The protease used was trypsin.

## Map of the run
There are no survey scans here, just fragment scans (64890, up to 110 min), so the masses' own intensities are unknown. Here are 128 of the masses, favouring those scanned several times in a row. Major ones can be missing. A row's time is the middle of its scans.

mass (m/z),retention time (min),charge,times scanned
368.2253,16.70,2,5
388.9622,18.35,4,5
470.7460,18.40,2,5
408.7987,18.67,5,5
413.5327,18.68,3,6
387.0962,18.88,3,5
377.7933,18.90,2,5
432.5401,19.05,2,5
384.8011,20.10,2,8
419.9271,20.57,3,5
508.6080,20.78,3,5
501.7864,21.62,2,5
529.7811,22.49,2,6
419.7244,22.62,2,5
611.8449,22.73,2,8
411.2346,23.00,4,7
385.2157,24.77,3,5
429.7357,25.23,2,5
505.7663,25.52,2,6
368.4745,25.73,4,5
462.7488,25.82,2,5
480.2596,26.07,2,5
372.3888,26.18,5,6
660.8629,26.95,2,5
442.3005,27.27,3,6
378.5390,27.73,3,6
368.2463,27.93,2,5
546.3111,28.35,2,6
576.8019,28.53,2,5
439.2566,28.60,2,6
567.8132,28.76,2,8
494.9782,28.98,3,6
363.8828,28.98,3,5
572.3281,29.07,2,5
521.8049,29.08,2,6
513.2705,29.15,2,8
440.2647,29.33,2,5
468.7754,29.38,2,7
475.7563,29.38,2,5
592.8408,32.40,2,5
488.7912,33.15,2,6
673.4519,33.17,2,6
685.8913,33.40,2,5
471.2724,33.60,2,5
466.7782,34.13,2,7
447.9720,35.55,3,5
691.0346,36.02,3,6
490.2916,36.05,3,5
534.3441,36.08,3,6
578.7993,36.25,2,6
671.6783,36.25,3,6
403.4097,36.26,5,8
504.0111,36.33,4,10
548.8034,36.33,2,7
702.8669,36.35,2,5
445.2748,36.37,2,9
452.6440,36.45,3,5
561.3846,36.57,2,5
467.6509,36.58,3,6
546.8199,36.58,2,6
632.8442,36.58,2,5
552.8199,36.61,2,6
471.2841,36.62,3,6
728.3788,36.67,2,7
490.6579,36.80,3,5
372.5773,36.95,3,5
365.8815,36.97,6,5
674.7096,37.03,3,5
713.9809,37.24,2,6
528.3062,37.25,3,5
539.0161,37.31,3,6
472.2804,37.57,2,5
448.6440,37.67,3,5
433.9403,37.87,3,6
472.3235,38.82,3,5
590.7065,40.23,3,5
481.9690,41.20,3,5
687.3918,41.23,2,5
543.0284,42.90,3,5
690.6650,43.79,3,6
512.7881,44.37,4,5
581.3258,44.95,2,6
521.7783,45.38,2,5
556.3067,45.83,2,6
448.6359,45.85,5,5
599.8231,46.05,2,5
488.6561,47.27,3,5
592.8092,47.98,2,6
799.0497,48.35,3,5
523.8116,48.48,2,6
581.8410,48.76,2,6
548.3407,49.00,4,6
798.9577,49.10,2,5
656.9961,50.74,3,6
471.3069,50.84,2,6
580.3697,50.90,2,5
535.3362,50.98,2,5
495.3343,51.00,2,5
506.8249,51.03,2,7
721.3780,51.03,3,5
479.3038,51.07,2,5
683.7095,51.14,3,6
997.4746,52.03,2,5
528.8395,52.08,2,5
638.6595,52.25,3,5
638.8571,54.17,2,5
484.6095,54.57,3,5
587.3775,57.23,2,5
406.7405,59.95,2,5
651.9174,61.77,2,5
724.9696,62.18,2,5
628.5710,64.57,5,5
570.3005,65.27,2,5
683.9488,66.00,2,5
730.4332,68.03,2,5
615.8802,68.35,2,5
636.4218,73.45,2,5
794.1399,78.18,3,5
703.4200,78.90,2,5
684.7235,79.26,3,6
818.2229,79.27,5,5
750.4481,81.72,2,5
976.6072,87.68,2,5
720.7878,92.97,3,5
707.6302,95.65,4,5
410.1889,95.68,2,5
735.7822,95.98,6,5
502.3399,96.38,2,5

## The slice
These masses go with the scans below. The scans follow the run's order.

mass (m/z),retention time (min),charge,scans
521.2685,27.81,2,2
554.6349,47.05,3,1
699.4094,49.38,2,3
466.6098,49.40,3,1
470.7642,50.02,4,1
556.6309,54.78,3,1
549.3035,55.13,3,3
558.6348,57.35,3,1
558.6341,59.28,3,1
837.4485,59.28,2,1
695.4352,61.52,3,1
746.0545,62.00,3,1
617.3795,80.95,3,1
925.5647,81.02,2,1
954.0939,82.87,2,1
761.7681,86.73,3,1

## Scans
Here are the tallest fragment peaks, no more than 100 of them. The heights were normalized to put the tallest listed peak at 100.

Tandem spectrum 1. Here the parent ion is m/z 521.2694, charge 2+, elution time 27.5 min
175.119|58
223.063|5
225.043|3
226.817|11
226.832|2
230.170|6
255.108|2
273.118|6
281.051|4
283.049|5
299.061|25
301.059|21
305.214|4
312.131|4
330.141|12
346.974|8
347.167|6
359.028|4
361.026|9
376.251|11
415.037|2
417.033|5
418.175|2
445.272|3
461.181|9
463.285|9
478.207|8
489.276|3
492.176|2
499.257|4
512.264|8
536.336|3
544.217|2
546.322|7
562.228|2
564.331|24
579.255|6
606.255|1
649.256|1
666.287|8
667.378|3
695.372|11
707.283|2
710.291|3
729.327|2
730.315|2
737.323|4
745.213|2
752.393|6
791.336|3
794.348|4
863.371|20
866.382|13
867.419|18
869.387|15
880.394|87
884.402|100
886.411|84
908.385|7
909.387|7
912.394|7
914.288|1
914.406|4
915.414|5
Candidate peptides:
1) (tmtpro)-ASTMGDR - 0.99
Peak assignments: 175.12 = y1, 564.33 = b3, 867.42 = b6, 330.14 = y3-NH3, 695.37 = b4, 376.25 = b1, 461.18 = y4-NH3, 463.29 = b2, 478.21 = y4, 666.29 = y6, 512.26 = precursor-H2O++, 546.32 = b3-H2O, 752.39 = b5, 273.12 = y2-NH3, 347.17 = y3, 579.26 = y5, 305.21 = whole tag, 667.38 = a4, 536.34 = a3, 445.27 = b2-H2O, 562.23 = y5-NH3, 649.26 = y6-NH3

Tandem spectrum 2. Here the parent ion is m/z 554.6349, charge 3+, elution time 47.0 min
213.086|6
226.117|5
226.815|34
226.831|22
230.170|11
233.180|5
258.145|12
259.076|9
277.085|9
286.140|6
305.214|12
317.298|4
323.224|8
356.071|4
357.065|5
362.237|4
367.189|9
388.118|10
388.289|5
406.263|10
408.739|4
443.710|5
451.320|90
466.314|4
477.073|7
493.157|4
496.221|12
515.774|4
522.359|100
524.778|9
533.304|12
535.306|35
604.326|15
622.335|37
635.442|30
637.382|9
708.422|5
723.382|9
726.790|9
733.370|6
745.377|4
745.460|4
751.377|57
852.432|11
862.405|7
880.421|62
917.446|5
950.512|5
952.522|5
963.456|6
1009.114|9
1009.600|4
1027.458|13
Candidate peptides:
1) (tmtpro)-TESEEM(ox)LAK(tmtpro) - 0.99
Peak assignments: 522.36 = y2, 451.32 = y1, 880.42 = b5, 751.38 = b4, 622.34 = b3, 535.31 = b2, 635.44 = y3, 604.33 = b3-H2O, 1027.46 = b6, 305.21 = whole tag, 533.30 = precursor-CH4SO+++, 852.43 = a5, 406.26 = b1, 277.09 = int(EM(ox)), 723.38 = a4, 259.08 = int(EM(ox)-H2O), 862.41 = b5-H2O, 963.46 = b6-CH4SO, 733.37 = b4-H2O, 493.16 = int(SEEM(ox))

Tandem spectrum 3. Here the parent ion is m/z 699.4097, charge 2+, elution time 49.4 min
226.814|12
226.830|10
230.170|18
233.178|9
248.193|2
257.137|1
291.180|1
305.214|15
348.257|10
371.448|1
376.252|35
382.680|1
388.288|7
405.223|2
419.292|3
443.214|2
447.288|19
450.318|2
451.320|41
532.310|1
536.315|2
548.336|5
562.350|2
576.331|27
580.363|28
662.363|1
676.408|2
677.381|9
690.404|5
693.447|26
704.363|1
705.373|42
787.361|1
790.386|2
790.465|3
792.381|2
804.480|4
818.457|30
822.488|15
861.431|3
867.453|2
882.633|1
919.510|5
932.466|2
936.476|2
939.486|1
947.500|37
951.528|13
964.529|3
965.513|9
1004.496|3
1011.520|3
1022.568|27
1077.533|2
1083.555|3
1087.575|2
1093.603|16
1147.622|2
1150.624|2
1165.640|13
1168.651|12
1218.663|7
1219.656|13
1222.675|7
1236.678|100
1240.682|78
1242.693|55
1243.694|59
Candidate peptides:
1) (tmtpro)-AAEELEK(tmtpro) - 0.99
Peak assignments: 705.37 = b4, 451.32 = y1, 947.50 = b6, 376.25 = b1, 818.46 = b5, 580.36 = y2, 1022.57 = y6, 576.33 = b3, 693.45 = y3, 447.29 = b2, 822.49 = y4, 305.21 = whole tag, 951.53 = y5, 348.26 = a1, 677.38 = a4, 690.40 = precursor-H2O++, 919.51 = a6, 548.34 = a3, 804.48 = y4-H2O, 419.29 = a2, 790.47 = a5, 443.21 = int(AEEL), 562.35 = y2-H2O

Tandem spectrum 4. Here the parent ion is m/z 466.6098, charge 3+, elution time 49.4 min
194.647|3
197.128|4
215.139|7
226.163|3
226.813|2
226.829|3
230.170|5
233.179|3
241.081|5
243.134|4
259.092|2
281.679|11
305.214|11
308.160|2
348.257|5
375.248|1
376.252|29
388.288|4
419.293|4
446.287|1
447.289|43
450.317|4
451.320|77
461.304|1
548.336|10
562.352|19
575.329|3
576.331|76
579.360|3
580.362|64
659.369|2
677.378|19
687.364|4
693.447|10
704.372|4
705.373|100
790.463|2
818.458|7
Same neutral mass as scan 3, in a different charge state and at about the same time. Recurring here: scan 3's b1, b2, b3, b4, b5, y1, y2 and y3.
Candidate peptides:
1) (tmtpro)-AAEELEK(tmtpro) - 0.99
Peak assignments: 705.37 = b4, 451.32 = y1, 576.33 = b3, 580.36 = y2, 447.29 = b2, 376.25 = b1, 677.38 = a4, 562.35 = y2-H2O, 281.68 = y2-H2O++, 305.21 = whole tag, 548.34 = a3, 693.45 = y3, 818.46 = b5, 215.14 = int(EL-CO), 241.08 = int(EE-H2O), 348.26 = a1, 687.36 = b4-H2O, 243.13 = int(EL), 419.29 = a2, 226.16 = y1++, 790.46 = a5, 259.09 = int(EE)

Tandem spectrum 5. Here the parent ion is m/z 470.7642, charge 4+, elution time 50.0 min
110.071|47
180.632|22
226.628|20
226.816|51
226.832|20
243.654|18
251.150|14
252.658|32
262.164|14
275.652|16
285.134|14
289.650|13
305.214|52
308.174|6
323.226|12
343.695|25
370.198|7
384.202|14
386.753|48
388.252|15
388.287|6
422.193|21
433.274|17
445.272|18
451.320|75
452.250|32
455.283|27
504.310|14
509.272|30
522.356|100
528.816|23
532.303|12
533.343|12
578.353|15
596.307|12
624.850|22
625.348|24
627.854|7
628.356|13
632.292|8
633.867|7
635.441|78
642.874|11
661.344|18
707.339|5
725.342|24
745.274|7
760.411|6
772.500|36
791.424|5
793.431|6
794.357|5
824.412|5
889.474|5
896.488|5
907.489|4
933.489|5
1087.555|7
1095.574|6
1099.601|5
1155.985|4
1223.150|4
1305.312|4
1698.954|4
Candidate peptides:
1) (tmtpro)-M(ox)GSEVFHHLAK(tmtpro) - 0.99
Peak assignments: 522.36 = y2, 635.44 = y3, 451.32 = y1, 305.21 = whole tag, 386.75 = y4++, 110.07 = imm(H), 772.50 = y4, 452.25 = b1, 509.27 = b2, 455.28 = y5++, 343.70 = y9++++, 725.34 = b4, 528.82 = y6++, 422.19 = int(FHH), 445.27 = b2-CH4SO, 661.34 = b4-CH4SO, 578.35 = y7++, 251.15 = int(HL), 285.13 = int(FH), 384.20 = int(VFH), 596.31 = b3, 532.30 = b3-CH4SO, 642.87 = y8++, 633.87 = y8-H2O++, 760.41 = b5-CH4SO, 824.41 = b5, 707.34 = b4-H2O, 907.49 = b6-CH4SO

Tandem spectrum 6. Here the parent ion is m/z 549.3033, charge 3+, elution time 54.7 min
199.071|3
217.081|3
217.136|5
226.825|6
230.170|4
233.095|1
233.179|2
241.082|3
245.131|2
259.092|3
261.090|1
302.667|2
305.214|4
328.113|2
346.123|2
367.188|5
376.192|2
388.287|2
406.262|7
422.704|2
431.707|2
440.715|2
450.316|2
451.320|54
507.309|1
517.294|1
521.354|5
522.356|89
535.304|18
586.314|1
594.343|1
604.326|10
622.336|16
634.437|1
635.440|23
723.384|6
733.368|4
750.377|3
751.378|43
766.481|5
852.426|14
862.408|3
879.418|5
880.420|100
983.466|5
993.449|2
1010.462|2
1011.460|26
Against scan 2, this peptide measures about 15.99 Da lighter. Recurring here: that scan's b1, b2, b3, b4, b5, y1, y2 and y3. Moved by the same mass: scan 2's b6 to 1011.46.
Candidate peptides:
1) (tmtpro)-TESEEMLAK(tmtpro) - 0.99
Peak assignments: 880.42 = b5, 522.36 = y2, 451.32 = y1, 751.38 = b4, 1011.46 = b6, 635.44 = y3, 535.30 = b2, 622.34 = b3, 852.43 = a5, 604.33 = b3-H2O, 406.26 = b1, 723.38 = a4, 766.48 = y4, 983.47 = a6, 217.14 = int(ML-CO), 305.21 = whole tag, 733.37 = b4-H2O, 241.08 = int(EE-H2O), 862.41 = b5-H2O, 259.09 = int(EE), 217.08 = int(ES), 199.07 = int(ES-H2O), 993.45 = b6-H2O, 245.13 = int(ML), 328.11 = int(ESE-H2O), 346.12 = int(ESE), 517.29 = b2-H2O, 261.09 = int(EM), 594.34 = a3, 507.31 = a2, 233.10 = int(EM-CO)

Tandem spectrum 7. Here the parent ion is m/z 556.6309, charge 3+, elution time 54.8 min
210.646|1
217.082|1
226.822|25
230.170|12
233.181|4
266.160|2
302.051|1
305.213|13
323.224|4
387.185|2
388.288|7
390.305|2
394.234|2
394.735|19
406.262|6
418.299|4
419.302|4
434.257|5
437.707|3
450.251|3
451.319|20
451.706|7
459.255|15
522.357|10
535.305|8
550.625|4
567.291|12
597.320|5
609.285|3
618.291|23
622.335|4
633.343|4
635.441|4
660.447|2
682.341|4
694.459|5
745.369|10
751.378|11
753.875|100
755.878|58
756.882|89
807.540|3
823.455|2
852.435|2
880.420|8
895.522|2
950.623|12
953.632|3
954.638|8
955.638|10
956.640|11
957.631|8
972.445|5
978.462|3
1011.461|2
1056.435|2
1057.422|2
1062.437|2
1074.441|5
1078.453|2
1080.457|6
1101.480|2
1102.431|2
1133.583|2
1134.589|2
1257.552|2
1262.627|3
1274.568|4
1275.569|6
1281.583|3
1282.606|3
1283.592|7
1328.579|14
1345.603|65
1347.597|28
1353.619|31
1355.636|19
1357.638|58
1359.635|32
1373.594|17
Candidate peptides: unassigned

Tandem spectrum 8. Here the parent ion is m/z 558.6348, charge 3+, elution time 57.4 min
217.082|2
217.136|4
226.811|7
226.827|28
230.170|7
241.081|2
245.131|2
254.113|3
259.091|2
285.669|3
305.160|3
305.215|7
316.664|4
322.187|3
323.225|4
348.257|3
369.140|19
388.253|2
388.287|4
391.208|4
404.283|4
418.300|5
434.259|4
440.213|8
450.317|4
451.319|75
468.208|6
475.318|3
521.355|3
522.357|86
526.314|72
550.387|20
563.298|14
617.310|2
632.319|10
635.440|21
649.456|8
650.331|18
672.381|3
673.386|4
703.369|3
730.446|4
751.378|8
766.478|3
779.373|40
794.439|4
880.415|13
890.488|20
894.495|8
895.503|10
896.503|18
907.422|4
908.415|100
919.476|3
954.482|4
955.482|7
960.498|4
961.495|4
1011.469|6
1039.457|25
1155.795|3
Compared with scan 6, this peptide measures about 27.99 Da heavier. Shared peaks include scan 6's y1, y2, y3 and y4. Shifted by that mass: scan 6's b1 to 434.26, b2 to 563.30, b3 to 650.33, b4 to 779.37, b5 to 908.42.
Candidate peptides:
1) (tmtpro)-T(fo)ESEEMLAK(tmtpro) - 0.90
Peak assignments: 908.42 = b5, 522.36 = y2, 451.32 = y1, 779.37 = b4, 1039.46 = b6, 635.44 = y3, 650.33 = b3, 563.30 = b2, 880.42 = a5, 632.32 = b3-H2O, 751.38 = a4, 305.22 = whole tag, 434.26 = b1, 217.14 = int(ML-CO), 766.48 = y4, 241.08 = int(EE-H2O), 217.08 = int(ES), 259.09 = int(EE), 245.13 = int(ML)

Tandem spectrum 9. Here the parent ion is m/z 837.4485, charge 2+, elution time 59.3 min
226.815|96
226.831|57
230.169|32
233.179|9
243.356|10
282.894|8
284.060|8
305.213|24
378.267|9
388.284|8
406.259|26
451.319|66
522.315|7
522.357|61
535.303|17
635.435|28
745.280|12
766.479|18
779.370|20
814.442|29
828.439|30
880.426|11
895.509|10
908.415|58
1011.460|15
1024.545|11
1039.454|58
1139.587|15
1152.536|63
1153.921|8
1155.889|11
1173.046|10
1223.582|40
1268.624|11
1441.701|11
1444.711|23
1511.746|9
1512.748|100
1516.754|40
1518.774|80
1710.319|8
Same neutral mass as scan 8, at another charge, but 2 min later. A modification may sit on another residue here, which would move the fragments between the two sites. Recurring here: scan 8's b4, b5, b6, y1, y2, y3 and y4.
Candidate peptides:
1) (tmtpro)-TES(fo)EEMLAK(tmtpro) - 0.90
Peak assignments: 451.32 = y1, 1152.54 = b7, 522.36 = y2, 1039.45 = b6, 908.42 = b5, 1223.58 = b8, 828.44 = precursor-H2O++, 635.44 = y3, 406.26 = b1, 305.21 = whole tag, 779.37 = b4, 766.48 = y4, 535.30 = b2, 1139.59 = y7, 1011.46 = a6, 1268.62 = y8, 378.27 = a1

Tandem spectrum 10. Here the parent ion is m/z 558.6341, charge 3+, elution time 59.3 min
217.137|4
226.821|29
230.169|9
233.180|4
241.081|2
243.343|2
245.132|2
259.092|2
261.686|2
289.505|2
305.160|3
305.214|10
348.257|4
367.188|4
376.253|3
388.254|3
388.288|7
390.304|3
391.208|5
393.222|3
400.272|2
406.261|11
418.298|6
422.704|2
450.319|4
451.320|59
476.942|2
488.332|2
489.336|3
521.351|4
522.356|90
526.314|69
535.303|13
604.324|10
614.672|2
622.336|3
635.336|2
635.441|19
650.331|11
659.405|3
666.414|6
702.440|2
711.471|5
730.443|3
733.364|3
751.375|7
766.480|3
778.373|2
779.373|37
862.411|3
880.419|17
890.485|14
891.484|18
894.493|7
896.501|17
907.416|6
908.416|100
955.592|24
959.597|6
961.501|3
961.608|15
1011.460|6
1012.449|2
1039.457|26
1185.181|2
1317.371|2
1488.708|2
Candidate peptides:
1) (tmtpro)-TES(fo)EEMLAK(tmtpro) - 0.30
Peak assignments: 908.42 = b5, 522.36 = y2, 451.32 = y1, 779.37 = b4, 1039.46 = b6, 635.44 = y3, 880.42 = a5, 535.30 = b2, 650.33 = b3, 406.26 = b1, 305.21 = whole tag, 751.38 = a4, 1011.46 = a6, 217.14 = int(ML-CO), 766.48 = y4, 622.34 = a3, 259.09 = int(EE), 241.08 = int(EE-H2O), 245.13 = int(ML)

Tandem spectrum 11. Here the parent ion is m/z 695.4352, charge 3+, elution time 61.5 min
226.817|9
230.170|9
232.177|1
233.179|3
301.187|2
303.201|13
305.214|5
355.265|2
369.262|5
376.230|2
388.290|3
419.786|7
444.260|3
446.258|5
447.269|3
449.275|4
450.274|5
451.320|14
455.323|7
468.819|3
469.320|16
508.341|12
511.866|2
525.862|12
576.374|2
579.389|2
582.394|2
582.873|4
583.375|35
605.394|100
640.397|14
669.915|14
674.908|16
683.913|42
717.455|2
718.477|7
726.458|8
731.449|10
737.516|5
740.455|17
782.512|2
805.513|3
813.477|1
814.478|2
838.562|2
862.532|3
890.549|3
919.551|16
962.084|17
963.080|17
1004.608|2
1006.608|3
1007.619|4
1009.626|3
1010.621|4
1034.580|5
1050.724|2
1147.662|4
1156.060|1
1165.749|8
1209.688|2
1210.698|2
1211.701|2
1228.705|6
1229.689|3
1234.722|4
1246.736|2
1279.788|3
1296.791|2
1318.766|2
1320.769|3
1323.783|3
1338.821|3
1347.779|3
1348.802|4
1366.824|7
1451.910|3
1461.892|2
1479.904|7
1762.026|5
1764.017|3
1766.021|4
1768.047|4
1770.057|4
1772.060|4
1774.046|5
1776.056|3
Candidate peptides:
1) (tmtpro)-K(tmtpro)TVLDGGSLPGK(tmtpro) - 0.99
Peak assignments: 605.39 = y3, 683.91 = b8++, 583.38 = b5++, 740.46 = b9++, 469.32 = b3++, 674.91 = b8-H2O++, 919.55 = y7, 451.32 = y1, 640.40 = b7++, 303.20 = y3++, 525.86 = b4++, 508.34 = y2, 731.45 = b9-H2O++, 1165.75 = b5, 419.79 = b2++, 1479.90 = b9, 718.48 = y4, 1366.82 = b8, 1034.58 = y8, 737.52 = b1, 369.26 = b1++, 305.21 = whole tag, 1147.66 = y9, 1348.80 = b8-H2O, 1347.78 = y11, 1451.91 = a9, 805.51 = y5, 1338.82 = a8, 1279.79 = b7, 862.53 = y6, 1050.72 = b4, 1246.74 = y10, 1461.89 = b9-H2O, 838.56 = b2

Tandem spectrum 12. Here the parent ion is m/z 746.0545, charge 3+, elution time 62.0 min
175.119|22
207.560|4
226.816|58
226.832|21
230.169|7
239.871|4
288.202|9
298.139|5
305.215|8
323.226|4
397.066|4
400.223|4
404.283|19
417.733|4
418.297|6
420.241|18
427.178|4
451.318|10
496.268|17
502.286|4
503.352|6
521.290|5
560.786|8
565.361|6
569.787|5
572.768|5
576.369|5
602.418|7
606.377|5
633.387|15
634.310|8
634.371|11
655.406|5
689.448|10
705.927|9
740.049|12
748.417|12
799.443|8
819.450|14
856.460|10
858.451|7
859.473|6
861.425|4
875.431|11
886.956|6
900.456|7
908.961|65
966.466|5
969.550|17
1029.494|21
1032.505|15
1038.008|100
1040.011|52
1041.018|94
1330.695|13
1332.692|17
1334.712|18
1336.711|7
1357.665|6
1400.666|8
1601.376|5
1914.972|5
Candidate peptides:
1) (tmtpro)-DTINAPAEELGPSQLAQR, carrying a sodium ion in place of a proton (+21.982 Da) at an undetermined site - 0.90
Peak assignments: 908.96 = y17++, 175.12 = y1, 420.24 = b1, 969.55 = y9, 819.45 = b5, 748.42 = b4, 740.05 = precursor-H2O+++, 634.37 = b3, 856.46 = y8, 560.79 = y10++, 305.22 = whole tag, 799.44 = y7, 1400.67 = y13-NH3, 900.46 = y17-NH3++, 858.45 = y16++, 521.29 = b2, 606.38 = a3, 298.14 = int(PAE), 400.22 = y7++

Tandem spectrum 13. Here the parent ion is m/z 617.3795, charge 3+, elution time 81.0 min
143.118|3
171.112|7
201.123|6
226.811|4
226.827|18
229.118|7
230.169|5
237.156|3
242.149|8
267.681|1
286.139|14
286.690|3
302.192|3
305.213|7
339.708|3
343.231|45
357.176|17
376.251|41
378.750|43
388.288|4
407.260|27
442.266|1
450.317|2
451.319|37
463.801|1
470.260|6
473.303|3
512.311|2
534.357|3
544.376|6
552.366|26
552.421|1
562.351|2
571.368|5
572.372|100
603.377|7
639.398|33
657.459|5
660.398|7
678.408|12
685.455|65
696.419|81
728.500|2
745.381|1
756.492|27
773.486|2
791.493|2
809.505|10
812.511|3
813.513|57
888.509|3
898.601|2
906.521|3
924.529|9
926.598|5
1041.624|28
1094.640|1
Candidate peptides:
1) (tmtpro)-APVLAGLDIGSTK(tmtpro) - 0.99
Peak assignments: 572.37 = b3, 696.42 = y4, 685.46 = b4, 813.51 = b6, 376.25 = b1, 451.32 = y1, 639.40 = y3, 1041.62 = b8, 756.49 = b5, 552.37 = y2, 357.18 = int(AGLD), 286.14 = int(GLD), 678.41 = y4-H2O, 809.51 = y5, 924.53 = y6, 242.15 = int(LAG), 305.21 = whole tag, 171.11 = int(GL), 229.12 = int(LD), 201.12 = int(LD-CO), 544.38 = a3, 926.60 = b7, 657.46 = a4, 473.30 = b2, 143.12 = int(GL-CO), 906.52 = y6-H2O, 534.36 = y2-H2O, 339.71 = y4-H2O++, 791.49 = y5-H2O, 728.50 = a5, 898.60 = a7, 267.68 = y2-H2O++, 1094.64 = y8

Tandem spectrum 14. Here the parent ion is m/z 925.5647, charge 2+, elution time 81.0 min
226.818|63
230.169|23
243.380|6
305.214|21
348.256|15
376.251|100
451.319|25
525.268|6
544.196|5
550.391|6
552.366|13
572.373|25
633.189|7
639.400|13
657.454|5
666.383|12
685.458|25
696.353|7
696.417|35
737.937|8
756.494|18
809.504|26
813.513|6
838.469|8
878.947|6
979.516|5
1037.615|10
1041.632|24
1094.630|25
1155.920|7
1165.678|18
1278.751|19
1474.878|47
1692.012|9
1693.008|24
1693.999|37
Same neutral mass as scan 13, in a different charge state and at about the same time. Recurring here: that scan's b6, b8, y1, y2, y3, y4, y5 and y8.
Candidate peptides:
1) (tmtpro)-APVLAGLDIGSTK(tmtpro) - 0.99
Peak assignments: 376.25 = b1, 1474.88 = y12, 696.42 = y4, 809.50 = y5, 451.32 = y1, 572.37 = b3, 1094.63 = y8, 685.46 = b4, 1041.63 = b8, 305.21 = whole tag, 1278.75 = y10, 1165.68 = y9, 756.49 = b5, 348.26 = a1, 552.37 = y2, 639.40 = y3, 1037.62 = y7, 737.94 = y12++, 813.51 = b6

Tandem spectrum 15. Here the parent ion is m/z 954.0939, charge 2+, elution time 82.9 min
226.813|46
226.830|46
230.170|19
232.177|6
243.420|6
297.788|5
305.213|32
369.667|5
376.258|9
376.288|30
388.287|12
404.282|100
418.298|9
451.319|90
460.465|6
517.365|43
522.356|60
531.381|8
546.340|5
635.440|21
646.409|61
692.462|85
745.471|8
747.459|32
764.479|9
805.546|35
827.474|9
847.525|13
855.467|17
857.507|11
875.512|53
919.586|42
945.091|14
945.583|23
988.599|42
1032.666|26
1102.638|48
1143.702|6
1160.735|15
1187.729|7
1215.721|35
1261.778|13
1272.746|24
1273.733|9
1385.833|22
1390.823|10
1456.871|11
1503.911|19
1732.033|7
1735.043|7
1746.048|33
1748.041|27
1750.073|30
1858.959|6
Candidate peptides:
1) (tmtpro)-VLETQLNLGLAK(tmtpro) - 0.99
Peak assignments: 404.28 = b1, 451.32 = y1, 692.46 = y4, 646.41 = b3, 522.36 = y2, 875.51 = b5, 1102.64 = b7, 517.37 = b2, 988.60 = b6, 919.59 = y6, 1215.72 = b8, 805.55 = y5, 747.46 = b4, 305.21 = whole tag, 376.29 = a1, 1032.67 = y7, 1272.75 = b9, 945.58 = precursor-NH3++, 1385.83 = b10, 635.44 = y3, 1503.91 = y11, 1160.74 = y8, 945.09 = precursor-H2O++, 847.53 = a5, 1261.78 = y9, 1456.87 = b11, 857.51 = b5-H2O, 1390.82 = y10, 1187.73 = a8, 1143.70 = y8-NH3

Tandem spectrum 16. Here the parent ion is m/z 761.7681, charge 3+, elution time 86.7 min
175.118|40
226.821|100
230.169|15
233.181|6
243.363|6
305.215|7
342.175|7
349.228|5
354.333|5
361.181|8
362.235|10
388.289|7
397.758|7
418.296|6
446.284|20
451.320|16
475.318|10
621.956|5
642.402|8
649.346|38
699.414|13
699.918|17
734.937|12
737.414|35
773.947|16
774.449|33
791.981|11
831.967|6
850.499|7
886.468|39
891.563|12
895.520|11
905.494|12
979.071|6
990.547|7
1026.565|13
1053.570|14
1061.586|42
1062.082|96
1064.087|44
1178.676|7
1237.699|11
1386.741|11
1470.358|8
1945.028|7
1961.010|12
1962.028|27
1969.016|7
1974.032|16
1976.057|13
Candidate peptides:
1) (tmtpro)-GIFDIK(tmtpro)DAINQVADR - 0.99
Peak assignments: 175.12 = y1, 886.47 = y8, 737.41 = b4, 699.92 = b7++ isotope, 773.95 = y11++, 699.41 = b7++, 734.94 = b8++, 475.32 = b2, 362.24 = b1, 361.18 = y3, 305.22 = whole tag, 342.18 = int(NQV), 850.50 = b5

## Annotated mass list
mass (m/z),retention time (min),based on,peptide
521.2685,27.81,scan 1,(tmtpro)-ASTMGDR
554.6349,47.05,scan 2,(tmtpro)-TESEEM(ox)LAK(tmtpro)
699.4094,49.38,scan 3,(tmtpro)-AAEELEK(tmtpro)
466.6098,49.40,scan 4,(tmtpro)-AAEELEK(tmtpro)
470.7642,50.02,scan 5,(tmtpro)-M(ox)GSEVFHHLAK(tmtpro)
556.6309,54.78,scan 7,unassigned
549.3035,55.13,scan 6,(tmtpro)-TESEEMLAK(tmtpro)
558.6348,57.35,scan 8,(tmtpro)-T(fo)ESEEMLAK(tmtpro)
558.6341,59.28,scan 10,(tmtpro)-TES(fo)EEMLAK(tmtpro) (only a guess)
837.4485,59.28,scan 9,(tmtpro)-TES(fo)EEMLAK(tmtpro)
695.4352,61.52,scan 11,(tmtpro)-K(tmtpro)TVLDGGSLPGK(tmtpro)
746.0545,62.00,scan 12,"(tmtpro)-DTINAPAEELGPSQLAQR and a sodium ion in place of a proton (+21.982 Da), position not fixed by the fragments"
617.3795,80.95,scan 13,(tmtpro)-APVLAGLDIGSTK(tmtpro)
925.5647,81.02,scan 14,(tmtpro)-APVLAGLDIGSTK(tmtpro)
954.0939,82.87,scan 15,(tmtpro)-VLETQLNLGLAK(tmtpro)
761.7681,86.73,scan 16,(tmtpro)-GIFDIK(tmtpro)DAINQVADR